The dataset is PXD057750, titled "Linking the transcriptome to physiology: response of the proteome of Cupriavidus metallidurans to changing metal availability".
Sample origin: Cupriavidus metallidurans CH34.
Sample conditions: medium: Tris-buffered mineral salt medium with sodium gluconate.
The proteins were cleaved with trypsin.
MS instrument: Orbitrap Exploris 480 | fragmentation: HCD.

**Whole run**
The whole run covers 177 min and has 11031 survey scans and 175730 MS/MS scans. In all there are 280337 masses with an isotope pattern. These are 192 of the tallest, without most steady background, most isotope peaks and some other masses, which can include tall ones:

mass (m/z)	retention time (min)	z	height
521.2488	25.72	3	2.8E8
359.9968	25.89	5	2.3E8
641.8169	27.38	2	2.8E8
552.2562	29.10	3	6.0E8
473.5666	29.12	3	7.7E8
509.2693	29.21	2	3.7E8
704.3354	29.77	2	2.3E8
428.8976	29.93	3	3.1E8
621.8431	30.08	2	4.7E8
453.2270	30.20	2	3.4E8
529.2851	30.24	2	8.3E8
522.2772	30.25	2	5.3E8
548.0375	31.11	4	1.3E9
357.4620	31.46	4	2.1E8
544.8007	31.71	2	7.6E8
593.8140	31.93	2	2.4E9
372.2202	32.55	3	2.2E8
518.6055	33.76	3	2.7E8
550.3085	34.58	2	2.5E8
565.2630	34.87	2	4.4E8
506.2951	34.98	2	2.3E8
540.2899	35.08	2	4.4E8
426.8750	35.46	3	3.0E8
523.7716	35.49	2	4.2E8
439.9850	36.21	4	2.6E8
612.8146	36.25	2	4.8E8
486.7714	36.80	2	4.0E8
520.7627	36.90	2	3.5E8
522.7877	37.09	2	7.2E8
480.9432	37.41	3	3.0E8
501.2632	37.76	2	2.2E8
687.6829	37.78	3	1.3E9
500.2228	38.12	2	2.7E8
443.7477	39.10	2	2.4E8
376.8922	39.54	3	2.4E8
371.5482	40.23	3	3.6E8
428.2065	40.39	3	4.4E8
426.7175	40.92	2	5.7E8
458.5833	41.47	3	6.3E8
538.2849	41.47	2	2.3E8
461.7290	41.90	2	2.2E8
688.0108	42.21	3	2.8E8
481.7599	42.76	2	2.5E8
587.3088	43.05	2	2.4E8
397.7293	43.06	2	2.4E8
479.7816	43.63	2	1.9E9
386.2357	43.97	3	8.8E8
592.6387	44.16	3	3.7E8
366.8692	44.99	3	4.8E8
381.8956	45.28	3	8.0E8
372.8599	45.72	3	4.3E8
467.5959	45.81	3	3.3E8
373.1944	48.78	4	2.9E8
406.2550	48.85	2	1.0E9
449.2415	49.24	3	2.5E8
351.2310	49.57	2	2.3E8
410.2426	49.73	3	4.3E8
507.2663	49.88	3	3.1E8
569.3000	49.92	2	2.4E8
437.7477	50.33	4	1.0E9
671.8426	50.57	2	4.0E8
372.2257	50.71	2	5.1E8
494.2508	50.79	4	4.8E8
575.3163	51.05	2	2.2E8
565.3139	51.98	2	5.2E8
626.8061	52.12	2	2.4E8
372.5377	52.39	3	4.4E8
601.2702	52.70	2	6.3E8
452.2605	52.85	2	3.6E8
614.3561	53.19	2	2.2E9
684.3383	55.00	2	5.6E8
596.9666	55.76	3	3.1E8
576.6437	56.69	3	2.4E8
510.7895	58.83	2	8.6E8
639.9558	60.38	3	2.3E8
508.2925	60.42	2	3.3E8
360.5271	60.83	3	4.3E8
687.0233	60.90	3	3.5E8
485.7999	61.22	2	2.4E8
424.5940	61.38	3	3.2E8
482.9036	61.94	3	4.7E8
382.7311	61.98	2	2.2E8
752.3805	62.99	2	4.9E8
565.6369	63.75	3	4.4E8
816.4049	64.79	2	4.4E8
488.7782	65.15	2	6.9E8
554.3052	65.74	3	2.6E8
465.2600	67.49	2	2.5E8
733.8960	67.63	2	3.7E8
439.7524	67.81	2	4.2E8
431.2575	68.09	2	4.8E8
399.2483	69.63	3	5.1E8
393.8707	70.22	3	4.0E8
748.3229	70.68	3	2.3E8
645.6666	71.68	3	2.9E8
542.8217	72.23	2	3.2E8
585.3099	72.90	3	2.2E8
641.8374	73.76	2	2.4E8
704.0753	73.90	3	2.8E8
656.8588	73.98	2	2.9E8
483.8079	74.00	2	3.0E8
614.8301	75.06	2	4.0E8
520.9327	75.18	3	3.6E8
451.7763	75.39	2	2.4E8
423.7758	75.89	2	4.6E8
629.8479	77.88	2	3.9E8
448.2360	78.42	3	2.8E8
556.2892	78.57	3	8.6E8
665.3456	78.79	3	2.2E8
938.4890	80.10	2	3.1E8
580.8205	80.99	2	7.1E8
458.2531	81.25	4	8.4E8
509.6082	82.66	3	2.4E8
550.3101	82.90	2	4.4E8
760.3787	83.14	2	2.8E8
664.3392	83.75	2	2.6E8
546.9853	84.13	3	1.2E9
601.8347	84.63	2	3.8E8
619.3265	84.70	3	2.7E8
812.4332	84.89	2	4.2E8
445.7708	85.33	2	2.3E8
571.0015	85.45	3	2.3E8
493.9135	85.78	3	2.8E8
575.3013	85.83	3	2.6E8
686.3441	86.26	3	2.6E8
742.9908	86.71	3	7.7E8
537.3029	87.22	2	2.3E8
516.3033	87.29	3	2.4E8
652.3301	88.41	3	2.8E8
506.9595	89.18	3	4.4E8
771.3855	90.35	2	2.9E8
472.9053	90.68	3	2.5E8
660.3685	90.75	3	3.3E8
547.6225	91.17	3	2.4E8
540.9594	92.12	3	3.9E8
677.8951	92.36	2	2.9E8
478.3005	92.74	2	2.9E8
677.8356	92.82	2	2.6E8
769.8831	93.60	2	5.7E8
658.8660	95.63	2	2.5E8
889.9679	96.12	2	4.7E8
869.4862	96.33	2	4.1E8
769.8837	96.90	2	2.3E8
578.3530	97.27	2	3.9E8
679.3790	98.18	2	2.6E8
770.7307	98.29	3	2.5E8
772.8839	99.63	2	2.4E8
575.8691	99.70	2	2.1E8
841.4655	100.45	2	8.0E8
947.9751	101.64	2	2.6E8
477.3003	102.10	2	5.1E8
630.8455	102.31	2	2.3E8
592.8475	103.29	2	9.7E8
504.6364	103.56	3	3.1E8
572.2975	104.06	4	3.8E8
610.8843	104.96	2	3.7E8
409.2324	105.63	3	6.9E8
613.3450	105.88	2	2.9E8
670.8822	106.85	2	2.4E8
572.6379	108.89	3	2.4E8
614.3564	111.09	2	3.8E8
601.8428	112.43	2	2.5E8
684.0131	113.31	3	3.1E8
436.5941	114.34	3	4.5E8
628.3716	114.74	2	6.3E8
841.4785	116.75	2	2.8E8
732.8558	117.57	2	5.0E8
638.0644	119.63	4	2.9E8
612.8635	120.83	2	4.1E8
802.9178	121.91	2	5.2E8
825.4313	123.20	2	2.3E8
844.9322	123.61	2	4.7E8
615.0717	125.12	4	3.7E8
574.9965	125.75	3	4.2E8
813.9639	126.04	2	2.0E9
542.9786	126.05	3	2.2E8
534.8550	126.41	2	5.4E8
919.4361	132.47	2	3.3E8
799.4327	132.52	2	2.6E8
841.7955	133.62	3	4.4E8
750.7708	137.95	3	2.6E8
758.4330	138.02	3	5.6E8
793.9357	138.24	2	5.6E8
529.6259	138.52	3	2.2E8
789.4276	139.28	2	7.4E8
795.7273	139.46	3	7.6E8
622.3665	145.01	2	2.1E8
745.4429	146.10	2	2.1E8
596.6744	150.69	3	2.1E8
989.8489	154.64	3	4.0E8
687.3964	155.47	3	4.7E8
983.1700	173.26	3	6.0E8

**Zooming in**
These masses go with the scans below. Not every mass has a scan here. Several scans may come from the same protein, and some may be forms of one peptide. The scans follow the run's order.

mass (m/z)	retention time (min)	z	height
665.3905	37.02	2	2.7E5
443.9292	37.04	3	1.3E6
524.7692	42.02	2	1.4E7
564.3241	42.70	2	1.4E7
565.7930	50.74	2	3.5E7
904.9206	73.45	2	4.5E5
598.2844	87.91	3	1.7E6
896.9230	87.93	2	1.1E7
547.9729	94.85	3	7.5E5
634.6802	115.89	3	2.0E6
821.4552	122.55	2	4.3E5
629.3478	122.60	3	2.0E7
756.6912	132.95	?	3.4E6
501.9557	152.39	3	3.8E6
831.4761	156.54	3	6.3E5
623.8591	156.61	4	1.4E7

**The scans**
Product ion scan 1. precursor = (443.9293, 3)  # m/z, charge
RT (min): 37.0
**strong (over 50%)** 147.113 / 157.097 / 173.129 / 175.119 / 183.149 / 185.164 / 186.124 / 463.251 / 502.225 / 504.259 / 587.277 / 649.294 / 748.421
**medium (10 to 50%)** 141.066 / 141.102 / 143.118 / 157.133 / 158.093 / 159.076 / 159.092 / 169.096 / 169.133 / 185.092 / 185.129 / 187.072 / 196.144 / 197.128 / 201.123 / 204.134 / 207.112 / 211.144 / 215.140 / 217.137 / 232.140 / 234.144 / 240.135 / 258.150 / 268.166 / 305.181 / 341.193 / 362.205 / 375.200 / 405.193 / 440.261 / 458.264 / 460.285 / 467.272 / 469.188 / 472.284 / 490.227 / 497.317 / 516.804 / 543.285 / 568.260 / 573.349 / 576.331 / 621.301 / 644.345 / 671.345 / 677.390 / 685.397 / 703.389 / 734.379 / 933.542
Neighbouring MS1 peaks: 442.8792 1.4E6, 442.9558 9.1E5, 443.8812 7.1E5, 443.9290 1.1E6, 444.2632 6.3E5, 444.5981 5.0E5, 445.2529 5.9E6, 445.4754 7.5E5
Putative peptide: SPIVK(+57.02)ATLTGTGK, 0.90
From: Glutamate carboxypeptidase, metallopeptidase (Rmet_4870, Q1LDP4)
Ion assignments:
ion	m/z
y1	147.113
a2	157.097
b2	185.092
y2-H2O	186.124
y2	204.134
y3	305.181
y4	362.205
y9-H2O++	458.264
y5	463.251
y9++	467.272
y10++	516.804
y11++	573.349
y6	576.331
y7	677.390
y8	748.421
y9	933.542

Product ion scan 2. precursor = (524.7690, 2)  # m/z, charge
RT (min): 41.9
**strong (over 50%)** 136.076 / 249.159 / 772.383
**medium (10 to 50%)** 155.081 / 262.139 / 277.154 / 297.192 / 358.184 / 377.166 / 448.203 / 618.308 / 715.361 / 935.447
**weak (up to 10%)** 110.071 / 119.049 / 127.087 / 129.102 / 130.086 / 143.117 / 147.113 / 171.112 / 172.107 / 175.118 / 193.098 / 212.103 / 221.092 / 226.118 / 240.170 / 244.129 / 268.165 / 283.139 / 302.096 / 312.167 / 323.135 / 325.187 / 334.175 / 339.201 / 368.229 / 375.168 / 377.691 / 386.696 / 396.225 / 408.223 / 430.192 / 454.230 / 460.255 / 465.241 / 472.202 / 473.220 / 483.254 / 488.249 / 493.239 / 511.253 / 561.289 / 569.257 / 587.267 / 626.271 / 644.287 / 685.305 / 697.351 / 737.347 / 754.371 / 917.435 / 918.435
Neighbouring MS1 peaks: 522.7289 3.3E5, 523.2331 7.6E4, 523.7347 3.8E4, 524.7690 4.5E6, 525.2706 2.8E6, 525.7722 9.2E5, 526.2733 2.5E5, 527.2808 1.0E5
Putative peptide: LYGPGIADDK, 0.99
From: Glutamate carboxypeptidase, metallopeptidase (Rmet_4870, Q1LDP4)
Ion assignments:
ion	m/z
int(GP-CO)	127.087
y1-H2O	129.102
y1-NH3	130.086
Y immonium	136.076
int(GI-CO)	143.117
y1	147.113
int(GP)	155.081
int(GI)	171.112
int(YG-CO)	193.098
int(GPG)	212.103
int(YG)	221.092
y2-H2O	244.129
a2	249.159
y2	262.139
int(PGI)	268.165
b2	277.154
int(ADD)	302.096
int(GPGI)	325.187
b3	334.175
int(PGIA)	339.201
y7++	358.184
int(YGPG)	375.168
y3	377.166
y8-H2O++	377.691
y8++	386.696
y4-H2O	430.192
y4	448.203
int(PGIAD)	454.230
a5	460.255
b5	488.249
y5	561.289
int(PGIADD)	569.257
y6	618.308
y7-H2O	697.351
y7	715.361
y8-H2O	754.371
y8	772.383
y9-H2O	917.435
y9-H2O isotope	918.435
y9	935.447

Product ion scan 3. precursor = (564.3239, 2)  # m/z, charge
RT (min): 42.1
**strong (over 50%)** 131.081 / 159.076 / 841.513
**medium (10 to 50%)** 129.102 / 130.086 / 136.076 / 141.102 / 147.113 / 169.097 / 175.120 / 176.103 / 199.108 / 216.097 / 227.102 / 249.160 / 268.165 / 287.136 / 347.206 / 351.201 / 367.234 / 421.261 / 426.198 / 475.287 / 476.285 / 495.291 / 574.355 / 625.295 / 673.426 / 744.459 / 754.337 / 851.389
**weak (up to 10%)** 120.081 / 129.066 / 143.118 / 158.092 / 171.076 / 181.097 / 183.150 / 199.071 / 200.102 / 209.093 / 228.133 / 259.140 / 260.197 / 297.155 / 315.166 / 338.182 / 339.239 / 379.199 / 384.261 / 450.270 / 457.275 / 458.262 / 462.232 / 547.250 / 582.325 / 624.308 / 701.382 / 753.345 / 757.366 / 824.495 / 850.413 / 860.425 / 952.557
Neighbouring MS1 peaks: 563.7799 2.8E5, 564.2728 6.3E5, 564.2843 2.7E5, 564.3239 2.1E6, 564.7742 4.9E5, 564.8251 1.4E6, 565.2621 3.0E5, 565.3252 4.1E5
Putative peptide: SAQPAVVQSLK, 0.99
From: Glutamate carboxypeptidase, metallopeptidase (Rmet_4870, Q1LDP4)
Ion assignments:
ion	m/z
y1-H2O	129.102
y1-NH3	130.086
a2	131.081
int(PA-CO)	141.102
y1	147.113
b2	159.076
int(PA)	169.097
int(AQ)	200.102
int(QS)	216.097
int(VQ)	228.133
a3	259.140
y2	260.197
int(PAV)	268.165
b3	287.136
int(AQP)	297.155
int(VQS)	315.166
int(PAVV)	367.234
y8++	421.261
y4-H2O	457.275
y4-NH3	458.262
y4	475.287
y9-H2O++	476.285
int(PAVVQ)	495.291
y5	574.355
int(PAVVQS)	582.325
y6	673.426
y7	744.459
y8-NH3	824.495
y8	841.513

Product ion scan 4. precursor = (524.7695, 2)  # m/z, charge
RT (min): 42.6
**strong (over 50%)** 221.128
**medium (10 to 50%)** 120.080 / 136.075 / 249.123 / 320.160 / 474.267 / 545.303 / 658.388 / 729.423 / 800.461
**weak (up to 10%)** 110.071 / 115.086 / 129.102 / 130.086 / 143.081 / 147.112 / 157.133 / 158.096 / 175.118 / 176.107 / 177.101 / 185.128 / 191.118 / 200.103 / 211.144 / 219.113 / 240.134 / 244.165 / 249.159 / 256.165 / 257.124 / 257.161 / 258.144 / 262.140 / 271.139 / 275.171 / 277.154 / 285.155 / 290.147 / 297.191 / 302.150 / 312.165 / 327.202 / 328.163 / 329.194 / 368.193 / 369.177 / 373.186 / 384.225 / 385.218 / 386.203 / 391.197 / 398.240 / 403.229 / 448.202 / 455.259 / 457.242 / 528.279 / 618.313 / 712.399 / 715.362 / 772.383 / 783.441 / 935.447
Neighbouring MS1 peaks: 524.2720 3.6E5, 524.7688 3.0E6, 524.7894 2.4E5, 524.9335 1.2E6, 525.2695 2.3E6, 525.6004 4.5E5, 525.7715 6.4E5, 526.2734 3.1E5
The same precursor as scan 2. Shared peaks include that scan's b2, y1, y2, y4, y6, y7, y8 and y9.
Putative peptide: LYGPGIADDK, 0.90
From: Glutamate carboxypeptidase, metallopeptidase (Rmet_4870, Q1LDP4)
Ion assignments:
ion	m/z
y1-H2O	129.102
y1-NH3	130.086
Y immonium	136.075
y1	147.112
a2	249.159
y2	262.140
b2	277.154
y4	448.202
y6	618.313
y7	715.362
y8	772.383
y9	935.447
Probable co-eluting peptide: TFAALAAQQK [z=2] - b2 249.123, y2 275.171, b3 320.160, b4 391.197, y3 403.229, y4 474.267, y5 545.303, y6 658.388, y7 729.423, y8 800.461

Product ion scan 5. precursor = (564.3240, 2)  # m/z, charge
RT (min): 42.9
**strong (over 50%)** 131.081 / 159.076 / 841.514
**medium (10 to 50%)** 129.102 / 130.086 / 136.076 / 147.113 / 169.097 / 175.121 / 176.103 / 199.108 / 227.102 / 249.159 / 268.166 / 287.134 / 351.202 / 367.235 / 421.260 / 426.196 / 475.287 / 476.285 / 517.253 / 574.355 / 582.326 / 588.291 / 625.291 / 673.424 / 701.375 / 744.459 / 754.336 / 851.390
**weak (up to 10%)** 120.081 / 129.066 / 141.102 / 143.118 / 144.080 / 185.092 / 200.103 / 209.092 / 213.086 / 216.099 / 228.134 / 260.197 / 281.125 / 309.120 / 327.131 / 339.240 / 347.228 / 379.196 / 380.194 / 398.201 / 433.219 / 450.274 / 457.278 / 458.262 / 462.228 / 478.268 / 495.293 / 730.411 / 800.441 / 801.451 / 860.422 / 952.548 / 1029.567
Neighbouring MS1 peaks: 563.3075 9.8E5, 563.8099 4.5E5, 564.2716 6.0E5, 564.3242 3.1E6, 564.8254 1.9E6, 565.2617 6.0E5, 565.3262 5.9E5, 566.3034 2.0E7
The same precursor as scan 3. Recurring here: scan 3's y1, y2, y4, y5, y6, y7, y8 and y8++.
Putative peptide: SAQPAVVQSLK, 0.99
From: Glutamate carboxypeptidase, metallopeptidase (Rmet_4870, Q1LDP4)
Ion assignments:
ion	m/z
y1-H2O	129.102
y1-NH3	130.086
a2	131.081
int(PA-CO)	141.102
y1	147.113
b2	159.076
int(PA)	169.097
int(AQ)	200.103
int(QS)	216.099
int(VQ)	228.134
y2	260.197
int(PAV)	268.166
b3	287.134
y3	347.228
int(PAVV)	367.235
y8++	421.260
y4-H2O	457.278
y4-NH3	458.262
y4	475.287
y9-H2O++	476.285
int(PAVVQ)	495.293
y5	574.355
int(PAVVQS)	582.326
y6	673.424
y7	744.459
y8	841.514
y9-NH3	952.548

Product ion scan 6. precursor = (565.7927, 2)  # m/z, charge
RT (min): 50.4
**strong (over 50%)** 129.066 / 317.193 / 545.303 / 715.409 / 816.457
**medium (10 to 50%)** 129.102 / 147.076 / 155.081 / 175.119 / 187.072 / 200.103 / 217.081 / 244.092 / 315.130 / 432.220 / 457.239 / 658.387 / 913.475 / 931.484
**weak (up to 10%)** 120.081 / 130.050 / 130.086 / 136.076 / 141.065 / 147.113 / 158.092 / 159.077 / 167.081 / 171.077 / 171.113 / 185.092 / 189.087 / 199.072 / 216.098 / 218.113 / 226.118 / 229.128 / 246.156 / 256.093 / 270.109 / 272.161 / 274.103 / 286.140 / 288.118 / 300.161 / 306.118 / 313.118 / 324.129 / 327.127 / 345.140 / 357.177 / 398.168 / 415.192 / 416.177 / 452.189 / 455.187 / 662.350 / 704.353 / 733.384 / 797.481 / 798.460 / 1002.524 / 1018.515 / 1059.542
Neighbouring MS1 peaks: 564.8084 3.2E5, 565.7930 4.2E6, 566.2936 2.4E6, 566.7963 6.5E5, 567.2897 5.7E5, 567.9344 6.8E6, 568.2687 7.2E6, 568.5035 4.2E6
Putative peptide: AGADTGLLDAAR, 0.99
From: Glutamate carboxypeptidase, metallopeptidase (Rmet_4870, Q1LDP4)
Ion assignments:
ion	m/z
b2	129.066
int(TG-H2O)	141.065
y1-NH3	158.092
int(TG)	159.077
int(GL)	171.113
y1	175.119
int(AD)	187.072
int(DT-CO)	189.087
int(DT-H2O)	199.072
b3	200.103
int(DT)	217.081
y2-NH3	229.128
int(GAD)	244.092
y2	246.156
int(DTG-H2O)	256.093
int(ADT-H2O)	270.109
int(TGL)	272.161
int(DTG)	274.103
int(ADT)	288.118
b4	315.130
y3	317.193
int(GADT)	345.140
b5-H2O	398.168
y4-NH3	415.192
b5	416.177
y4	432.220
b6-H2O	455.187
y9-H2O++	457.239
y5	545.303
y6	658.387
y7	715.409
y8	816.457
y9-H2O	913.475
y9	931.484
y10	1002.524
y11	1059.542

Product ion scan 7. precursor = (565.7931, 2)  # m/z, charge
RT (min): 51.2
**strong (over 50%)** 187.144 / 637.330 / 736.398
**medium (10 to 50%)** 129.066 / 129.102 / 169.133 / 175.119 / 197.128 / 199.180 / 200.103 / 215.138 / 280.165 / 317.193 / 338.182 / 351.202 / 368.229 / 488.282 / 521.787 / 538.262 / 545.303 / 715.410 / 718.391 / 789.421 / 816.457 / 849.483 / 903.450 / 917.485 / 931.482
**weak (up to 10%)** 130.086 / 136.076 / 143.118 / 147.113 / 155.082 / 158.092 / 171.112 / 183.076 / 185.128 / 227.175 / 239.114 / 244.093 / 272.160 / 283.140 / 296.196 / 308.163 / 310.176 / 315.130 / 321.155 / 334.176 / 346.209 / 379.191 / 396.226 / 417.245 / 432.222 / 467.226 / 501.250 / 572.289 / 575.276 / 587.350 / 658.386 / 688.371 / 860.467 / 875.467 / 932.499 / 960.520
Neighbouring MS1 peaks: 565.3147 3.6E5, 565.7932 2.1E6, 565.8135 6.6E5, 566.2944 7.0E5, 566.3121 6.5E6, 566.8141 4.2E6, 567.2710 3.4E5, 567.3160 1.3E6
The same precursor as scan 6. Shared peaks include that scan's y1, y3, y4, y5, y6, y7, y8 and y9.
Putative peptide: AGADTGLLDAAR, 0.99
From: Glutamate carboxypeptidase, metallopeptidase (Rmet_4870, Q1LDP4)
Ion assignments:
ion	m/z
b2	129.066
y1-NH3	158.092
y1	175.119
b3	200.103
b4	315.130
y3	317.193
y4	432.222
y5	545.303
y6	658.386
y7	715.410
y8	816.457
y9	931.482

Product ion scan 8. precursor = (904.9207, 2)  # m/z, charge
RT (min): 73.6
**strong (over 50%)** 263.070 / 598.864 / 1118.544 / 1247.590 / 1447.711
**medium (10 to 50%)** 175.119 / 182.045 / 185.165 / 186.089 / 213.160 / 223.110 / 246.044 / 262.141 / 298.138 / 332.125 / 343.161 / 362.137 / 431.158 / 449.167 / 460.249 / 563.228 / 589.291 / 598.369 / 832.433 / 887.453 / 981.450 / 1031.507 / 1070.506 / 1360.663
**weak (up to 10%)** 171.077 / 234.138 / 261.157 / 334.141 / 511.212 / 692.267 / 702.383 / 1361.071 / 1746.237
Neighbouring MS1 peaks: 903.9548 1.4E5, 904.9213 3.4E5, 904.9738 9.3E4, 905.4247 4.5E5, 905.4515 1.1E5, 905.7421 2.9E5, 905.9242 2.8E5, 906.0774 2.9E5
Putative peptide: DM(+15.99)VSIESGSANIEGLDR, 0.99
From: Glutamate carboxypeptidase, metallopeptidase (Rmet_4870, Q1LDP4)
Ion assignments:
ion	m/z
y1	175.119
int(AN)	186.089
b2	263.070
b3-CH4SO	298.138
a3	334.141
b3	362.137
b4-H2O	431.158
b4	449.167
y4	460.249
y5	589.291
y6	702.383
y8	887.453
y10	1031.507
y11	1118.544
y12	1247.590
y13	1360.663
y14	1447.711

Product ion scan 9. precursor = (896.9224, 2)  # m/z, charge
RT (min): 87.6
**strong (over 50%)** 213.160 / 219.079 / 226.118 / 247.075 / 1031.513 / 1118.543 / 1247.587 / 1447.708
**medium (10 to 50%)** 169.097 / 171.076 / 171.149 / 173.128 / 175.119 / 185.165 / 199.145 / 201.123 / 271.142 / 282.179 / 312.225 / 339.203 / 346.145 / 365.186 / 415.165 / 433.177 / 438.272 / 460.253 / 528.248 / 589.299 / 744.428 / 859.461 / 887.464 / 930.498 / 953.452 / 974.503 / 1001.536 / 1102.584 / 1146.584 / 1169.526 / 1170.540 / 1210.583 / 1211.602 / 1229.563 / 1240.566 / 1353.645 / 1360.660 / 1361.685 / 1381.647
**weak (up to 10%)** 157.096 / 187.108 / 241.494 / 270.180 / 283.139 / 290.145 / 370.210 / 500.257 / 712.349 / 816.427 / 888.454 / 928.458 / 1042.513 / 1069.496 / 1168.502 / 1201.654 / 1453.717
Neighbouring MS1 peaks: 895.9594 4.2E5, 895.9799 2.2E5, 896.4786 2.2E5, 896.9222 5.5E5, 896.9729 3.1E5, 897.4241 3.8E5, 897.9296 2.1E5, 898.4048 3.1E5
Against scan 8, the neutral mass is about 16.00 Da lighter. The peaks in common include that scan's y4, y5, y8, y10, y11, y12, y13 and y14. Shifted by that mass: that scan's b2 to 247.075, b3 to 346.145, b4 to 433.177.
Putative peptide: DMVSIESGSANIEGLDR, 0.99
From: Glutamate carboxypeptidase, metallopeptidase (Rmet_4870, Q1LDP4)
Ion assignments:
ion	m/z
int(VS-H2O)	169.097
int(SI-CO)	173.128
y1	175.119
int(VS)	187.108
int(SI)	201.123
a2	219.079
b2	247.075
y2	290.145
b3	346.145
b4-H2O	415.165
b4	433.177
y4	460.253
b5-H2O	528.248
y5	589.299
y7	816.427
y8	887.464
y9	974.503
y10	1031.513
y11	1118.543
y12-H2O	1229.563
y12	1247.587
y13	1360.660
y14	1447.708

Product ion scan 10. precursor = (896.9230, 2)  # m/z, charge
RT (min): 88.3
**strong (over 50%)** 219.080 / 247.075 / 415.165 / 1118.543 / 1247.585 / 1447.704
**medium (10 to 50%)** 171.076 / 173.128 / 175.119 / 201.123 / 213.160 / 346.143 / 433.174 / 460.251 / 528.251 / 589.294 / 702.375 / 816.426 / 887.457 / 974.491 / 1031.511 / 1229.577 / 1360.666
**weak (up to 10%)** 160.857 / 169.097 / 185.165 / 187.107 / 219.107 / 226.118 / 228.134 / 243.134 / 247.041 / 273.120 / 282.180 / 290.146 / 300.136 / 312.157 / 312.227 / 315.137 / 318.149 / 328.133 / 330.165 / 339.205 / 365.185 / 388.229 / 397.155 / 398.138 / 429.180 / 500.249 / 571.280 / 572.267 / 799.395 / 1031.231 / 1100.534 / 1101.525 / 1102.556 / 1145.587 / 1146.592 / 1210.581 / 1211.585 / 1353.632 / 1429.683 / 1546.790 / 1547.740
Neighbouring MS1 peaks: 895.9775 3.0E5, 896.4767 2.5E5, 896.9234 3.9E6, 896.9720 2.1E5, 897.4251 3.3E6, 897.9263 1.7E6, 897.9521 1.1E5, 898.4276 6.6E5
The same precursor as scan 9. The peaks in common include scan 9's y7, y8, y9, y10, y11, y12, y13 and y14.
Putative peptide: DMVSIESGSANIEGLDR, 0.99
From: Glutamate carboxypeptidase, metallopeptidase (Rmet_4870, Q1LDP4)
Ion assignments:
ion	m/z
int(VS-H2O)	169.097
int(SI-CO)	173.128
y1	175.119
int(VS)	187.107
int(SI)	201.123
a2	219.080
int(NI)	228.134
int(IE)	243.134
b2	247.075
y2-NH3	273.120
y2	290.146
int(SIE-H2O)	312.157
a3	318.149
b3-H2O	328.133
int(SIE)	330.165
b3	346.143
b4-H2O	415.165
b4	433.174
y4	460.251
b5-H2O	528.251
y5-H2O	571.280
y5-NH3	572.267
y5	589.294
y6	702.375
y7-NH3	799.395
y7	816.426
y8	887.457
y9	974.491
y10	1031.511
y11-H2O	1100.534
y11-NH3	1101.525
y11	1118.543
y12-H2O	1229.577
y12	1247.585
y13	1360.666
y14-H2O	1429.683
y14	1447.704

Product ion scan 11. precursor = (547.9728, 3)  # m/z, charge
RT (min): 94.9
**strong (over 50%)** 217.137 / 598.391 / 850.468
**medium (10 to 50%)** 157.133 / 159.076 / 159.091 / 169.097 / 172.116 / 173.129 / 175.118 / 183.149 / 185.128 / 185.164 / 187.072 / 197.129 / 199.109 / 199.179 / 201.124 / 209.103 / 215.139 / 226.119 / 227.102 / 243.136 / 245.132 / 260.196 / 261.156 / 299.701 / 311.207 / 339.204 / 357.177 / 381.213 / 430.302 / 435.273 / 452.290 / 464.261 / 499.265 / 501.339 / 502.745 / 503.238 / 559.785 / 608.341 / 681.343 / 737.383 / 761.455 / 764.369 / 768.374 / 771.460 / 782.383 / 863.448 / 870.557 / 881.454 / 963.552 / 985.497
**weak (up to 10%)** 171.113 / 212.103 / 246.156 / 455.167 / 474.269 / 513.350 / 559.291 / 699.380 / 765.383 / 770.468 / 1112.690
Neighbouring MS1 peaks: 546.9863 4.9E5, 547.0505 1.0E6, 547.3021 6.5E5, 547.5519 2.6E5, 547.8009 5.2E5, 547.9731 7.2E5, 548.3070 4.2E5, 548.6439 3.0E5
Putative peptide: LIAHMDTVYPAGILK, 0.99
From: Glutamate carboxypeptidase, metallopeptidase (Rmet_4870, Q1LDP4)
Ion assignments:
ion	m/z
a2	199.179
int(PAG)	226.119
y2	260.196
y6++	299.701
int(PAGI)	339.204
y4	430.302
b4	435.273
y5	501.339
y6	598.391
b6	681.343
y7	761.455
b7-H2O	764.369
b7	782.383
b8-H2O	863.448
b8	881.454

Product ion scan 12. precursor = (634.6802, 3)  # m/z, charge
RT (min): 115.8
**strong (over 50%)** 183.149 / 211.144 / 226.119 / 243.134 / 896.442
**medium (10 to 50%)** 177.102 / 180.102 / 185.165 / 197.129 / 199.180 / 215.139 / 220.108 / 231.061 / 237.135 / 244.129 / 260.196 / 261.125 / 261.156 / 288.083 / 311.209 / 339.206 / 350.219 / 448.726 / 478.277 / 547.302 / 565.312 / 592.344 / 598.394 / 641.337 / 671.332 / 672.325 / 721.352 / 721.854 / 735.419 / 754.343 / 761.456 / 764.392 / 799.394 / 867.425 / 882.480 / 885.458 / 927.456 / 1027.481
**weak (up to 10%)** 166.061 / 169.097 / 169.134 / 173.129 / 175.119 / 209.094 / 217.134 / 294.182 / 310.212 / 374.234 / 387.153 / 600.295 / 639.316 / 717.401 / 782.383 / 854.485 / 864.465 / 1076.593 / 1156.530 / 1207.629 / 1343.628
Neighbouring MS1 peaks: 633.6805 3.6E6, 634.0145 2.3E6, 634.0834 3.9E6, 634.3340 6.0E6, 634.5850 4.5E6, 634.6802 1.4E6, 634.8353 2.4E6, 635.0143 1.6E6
Relative to scan 11, this peptide measures about 260.12 Da heavier. Recurring here: that scan's y2, y6 and y7.
Putative peptide: IM(+15.99)LIAHMDTVYPAGILK, 0.90
From: Glutamate carboxypeptidase, metallopeptidase (Rmet_4870, Q1LDP4)
Ion assignments:
ion	m/z
b2-CH4SO	197.129
y2	260.196
b2	261.125
b3-CH4SO	310.212
y6	598.394
y7	761.456
y10	1076.593
y11	1207.629
Probable co-eluting peptide: DDGLIDMDVFK [z=2] - b2 231.061, b3 288.083, y2 294.182, y5 639.316, y6 754.343, y7 867.425

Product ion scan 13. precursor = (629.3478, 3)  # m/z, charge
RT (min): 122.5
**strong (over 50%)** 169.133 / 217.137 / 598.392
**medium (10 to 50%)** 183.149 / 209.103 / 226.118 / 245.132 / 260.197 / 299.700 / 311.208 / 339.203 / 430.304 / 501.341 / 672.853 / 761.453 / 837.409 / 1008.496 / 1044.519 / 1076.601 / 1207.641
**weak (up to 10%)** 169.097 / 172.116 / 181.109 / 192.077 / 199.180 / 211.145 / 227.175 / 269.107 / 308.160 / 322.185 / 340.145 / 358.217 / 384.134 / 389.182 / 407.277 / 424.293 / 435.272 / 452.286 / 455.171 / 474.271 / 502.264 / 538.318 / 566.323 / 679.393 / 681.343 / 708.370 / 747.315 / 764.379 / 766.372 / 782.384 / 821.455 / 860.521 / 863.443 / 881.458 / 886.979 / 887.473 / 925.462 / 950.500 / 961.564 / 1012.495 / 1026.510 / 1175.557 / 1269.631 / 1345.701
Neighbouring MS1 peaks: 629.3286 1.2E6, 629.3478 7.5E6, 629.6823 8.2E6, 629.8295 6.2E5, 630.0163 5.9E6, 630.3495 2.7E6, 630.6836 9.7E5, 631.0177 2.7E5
Against scan 12, this peptide measures about 16.00 Da lighter. Shared peaks include that scan's y2, y6, y7, y10 and y11. Shifted by that mass: scan 12's b2 to 245.132.
Putative peptide: IMLIAHMDTVYPAGILK, 0.99
From: Glutamate carboxypeptidase, metallopeptidase (Rmet_4870, Q1LDP4)
Ion assignments:
ion	m/z
int(PA)	169.097
int(AH-CO)	181.109
int(LI-CO)	199.180
int(AH)	209.103
a2	217.137
int(PAG)	226.118
int(LI)	227.175
b2	245.132
y2	260.197
int(HM)	269.107
y6++	299.700
int(IAH)	322.185
int(PAGI)	339.203
int(AHM)	340.145
b3	358.217
int(HMD)	384.134
int(YPAG)	389.182
y4	430.304
int(LIAH)	435.272
int(PAGIL)	452.286
int(AHMD)	455.171
y5	501.341
y6	598.392
y12++	672.853
b6	679.393
y13++	708.370
y7	761.453
y15++	821.455
y8	860.521
y16++	886.979
y16++ isotope	887.473
b8	925.462
y9	961.564
b9-H2O	1008.496
b9	1026.510
y10	1076.601
y11	1207.641

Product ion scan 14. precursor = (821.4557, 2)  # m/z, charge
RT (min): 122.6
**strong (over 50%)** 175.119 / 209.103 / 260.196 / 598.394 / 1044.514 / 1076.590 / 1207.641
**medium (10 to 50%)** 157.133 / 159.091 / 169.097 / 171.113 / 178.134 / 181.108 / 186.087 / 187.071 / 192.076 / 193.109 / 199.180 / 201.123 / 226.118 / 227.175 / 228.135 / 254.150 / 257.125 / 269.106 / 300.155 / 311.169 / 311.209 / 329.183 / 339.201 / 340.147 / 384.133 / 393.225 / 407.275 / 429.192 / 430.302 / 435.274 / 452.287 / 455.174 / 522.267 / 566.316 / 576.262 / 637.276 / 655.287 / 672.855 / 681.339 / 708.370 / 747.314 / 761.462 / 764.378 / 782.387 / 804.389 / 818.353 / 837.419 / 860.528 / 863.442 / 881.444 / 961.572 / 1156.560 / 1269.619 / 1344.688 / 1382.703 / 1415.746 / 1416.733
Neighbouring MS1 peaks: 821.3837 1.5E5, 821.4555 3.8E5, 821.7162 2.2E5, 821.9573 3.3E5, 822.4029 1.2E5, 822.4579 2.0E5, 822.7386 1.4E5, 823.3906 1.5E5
Same neutral mass as scan 11, in a different charge state, but 28 min later. Recurring here: scan 11's b4, b6, b7, b8, y2, y4, y6 and y7.
Putative peptide: LIAHMDTVYPAGILK, 0.99
From: Glutamate carboxypeptidase, metallopeptidase (Rmet_4870, Q1LDP4)
Ion assignments:
ion	m/z
int(PA)	169.097
int(GI)	171.113
int(AH-CO)	181.108
a2	199.180
int(TV)	201.123
int(AH)	209.103
int(PAG)	226.118
b2	227.175
y2	260.196
int(HM)	269.106
int(PAGI)	339.201
int(HMD)	384.133
a4	407.275
y4	430.302
b4	435.274
int(PAGIL)	452.287
int(AHMD)	455.174
b5	566.316
y6	598.394
y12++	672.855
b6	681.339
y13++	708.370
y7	761.462
b7-H2O	764.378
b7	782.387
y8	860.528
b8-H2O	863.442
b8	881.444
y9	961.572
b9	1044.514
y10	1076.590
y11	1207.641
b12	1269.619
y12	1344.688
b13	1382.703
y13	1415.746

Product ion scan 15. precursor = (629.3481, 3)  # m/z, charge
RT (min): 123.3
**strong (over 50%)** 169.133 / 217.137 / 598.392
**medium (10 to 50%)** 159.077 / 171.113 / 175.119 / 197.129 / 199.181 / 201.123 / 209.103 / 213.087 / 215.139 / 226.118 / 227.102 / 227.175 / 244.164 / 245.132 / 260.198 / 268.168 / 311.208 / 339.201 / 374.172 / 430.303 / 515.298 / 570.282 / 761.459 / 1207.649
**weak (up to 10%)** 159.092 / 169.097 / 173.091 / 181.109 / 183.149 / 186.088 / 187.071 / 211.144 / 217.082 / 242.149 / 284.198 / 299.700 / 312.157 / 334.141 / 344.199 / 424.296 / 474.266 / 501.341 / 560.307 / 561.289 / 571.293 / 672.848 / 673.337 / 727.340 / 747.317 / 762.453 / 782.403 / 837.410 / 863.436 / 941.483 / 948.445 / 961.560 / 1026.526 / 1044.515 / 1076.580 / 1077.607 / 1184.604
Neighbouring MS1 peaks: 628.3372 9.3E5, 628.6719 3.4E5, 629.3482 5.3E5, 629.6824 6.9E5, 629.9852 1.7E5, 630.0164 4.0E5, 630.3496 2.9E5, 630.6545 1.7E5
The same precursor as scan 13. Recurring here: that scan's y5, y6, y6++, y7, y9, y10, y11 and y12++.
Putative peptide: IMLIAHMDTVYPAGILK, 0.99
From: Glutamate carboxypeptidase, metallopeptidase (Rmet_4870, Q1LDP4)
Ion assignments:
ion	m/z
a2	217.137
int(PAG)	226.118
int(AGI)	242.149
b2	245.132
y2	260.198
int(GIL)	284.198
y6++	299.700
int(PAGI)	339.201
y4	430.303
y5	501.341
y6	598.392
y12++	672.848
y7	761.459
y9	961.560
b9	1026.526
y10	1076.580
y11	1207.649

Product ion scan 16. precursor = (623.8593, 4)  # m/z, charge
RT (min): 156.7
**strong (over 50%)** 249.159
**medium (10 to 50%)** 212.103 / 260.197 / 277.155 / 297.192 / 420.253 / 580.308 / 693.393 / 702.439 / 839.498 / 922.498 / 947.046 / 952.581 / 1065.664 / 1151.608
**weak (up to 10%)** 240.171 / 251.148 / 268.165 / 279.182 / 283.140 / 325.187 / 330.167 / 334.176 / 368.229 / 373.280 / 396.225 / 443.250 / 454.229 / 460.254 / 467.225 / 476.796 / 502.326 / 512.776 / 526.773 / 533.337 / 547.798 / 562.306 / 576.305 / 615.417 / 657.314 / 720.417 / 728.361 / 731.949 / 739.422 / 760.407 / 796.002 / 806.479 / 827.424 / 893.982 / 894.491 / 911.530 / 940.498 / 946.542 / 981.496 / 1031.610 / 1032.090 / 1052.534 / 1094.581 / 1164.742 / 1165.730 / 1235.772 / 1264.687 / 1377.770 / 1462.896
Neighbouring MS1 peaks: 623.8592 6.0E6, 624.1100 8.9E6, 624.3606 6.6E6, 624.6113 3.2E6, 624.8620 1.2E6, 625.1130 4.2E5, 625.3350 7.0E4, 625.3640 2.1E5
Putative peptide: LYGPGIADDKGGIAVILHSLEILK, 0.99
From: Glutamate carboxypeptidase, metallopeptidase (Rmet_4870, Q1LDP4)
Ion assignments:
ion	m/z
int(GPG)	212.103
a2	249.159
int(LH)	251.148
y2	260.197
int(PGI)	268.165
b2	277.155
int(GPGI)	325.187
int(SLE)	330.167
b3	334.176
y3	373.280
y7++	420.253
int(SLEI)	443.250
int(PGIAD)	454.229
int(HSLE)	467.225
y8++	476.796
y4	502.326
y9++	533.337
y6	702.439
y21+++	720.417
y14++	731.949
y22+++	739.422
y15++	796.002
y7	839.498
y18++	946.542
y18++ isotope	947.046
y8	952.581
y20++	1031.610
y9	1065.664
y10	1164.742
y11	1235.772
y14	1462.896

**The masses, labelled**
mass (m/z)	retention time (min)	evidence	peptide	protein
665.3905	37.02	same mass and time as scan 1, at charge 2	SPIVK(+57.02)ATLTGTGK	Glutamate carboxypeptidase, metallopeptidase (Q1LDP4)
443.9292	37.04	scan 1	SPIVK(+57.02)ATLTGTGK	Glutamate carboxypeptidase, metallopeptidase (Q1LDP4)
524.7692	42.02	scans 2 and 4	LYGPGIADDK	Glutamate carboxypeptidase, metallopeptidase (Q1LDP4)
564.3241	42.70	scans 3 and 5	SAQPAVVQSLK	Glutamate carboxypeptidase, metallopeptidase (Q1LDP4)
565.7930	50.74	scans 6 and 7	AGADTGLLDAAR	Glutamate carboxypeptidase, metallopeptidase (Q1LDP4)
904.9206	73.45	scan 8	DM(+15.99)VSIESGSANIEGLDR	Glutamate carboxypeptidase, metallopeptidase (Q1LDP4)
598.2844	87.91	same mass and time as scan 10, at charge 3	DMVSIESGSANIEGLDR	Glutamate carboxypeptidase, metallopeptidase (Q1LDP4)
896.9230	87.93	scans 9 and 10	DMVSIESGSANIEGLDR	Glutamate carboxypeptidase, metallopeptidase (Q1LDP4)
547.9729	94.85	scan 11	LIAHMDTVYPAGILK	Glutamate carboxypeptidase, metallopeptidase (Q1LDP4)
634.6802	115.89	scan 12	IM(+15.99)LIAHMDTVYPAGILK	Glutamate carboxypeptidase, metallopeptidase (Q1LDP4)
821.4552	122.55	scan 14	LIAHMDTVYPAGILK	Glutamate carboxypeptidase, metallopeptidase (Q1LDP4)
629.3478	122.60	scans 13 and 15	IMLIAHMDTVYPAGILK	Glutamate carboxypeptidase, metallopeptidase (Q1LDP4)
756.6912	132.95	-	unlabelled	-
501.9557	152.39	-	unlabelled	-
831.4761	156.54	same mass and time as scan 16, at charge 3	LYGPGIADDKGGIAVILHSLEILK	Glutamate carboxypeptidase, metallopeptidase (Q1LDP4)
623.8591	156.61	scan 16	LYGPGIADDKGGIAVILHSLEILK	Glutamate carboxypeptidase, metallopeptidase (Q1LDP4)

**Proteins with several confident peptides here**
- Scans 1, 2, 3, 4, 5, 6, 7, 8, 9, 10, 11, 12, 13, 14, 15 and 16: 8 peptides of Glutamate carboxypeptidase, metallopeptidase (Rmet_4870, Q1LDP4). These scans cover residues 24-63, 89-101, 104-120 and 131-154 of its 417 residues.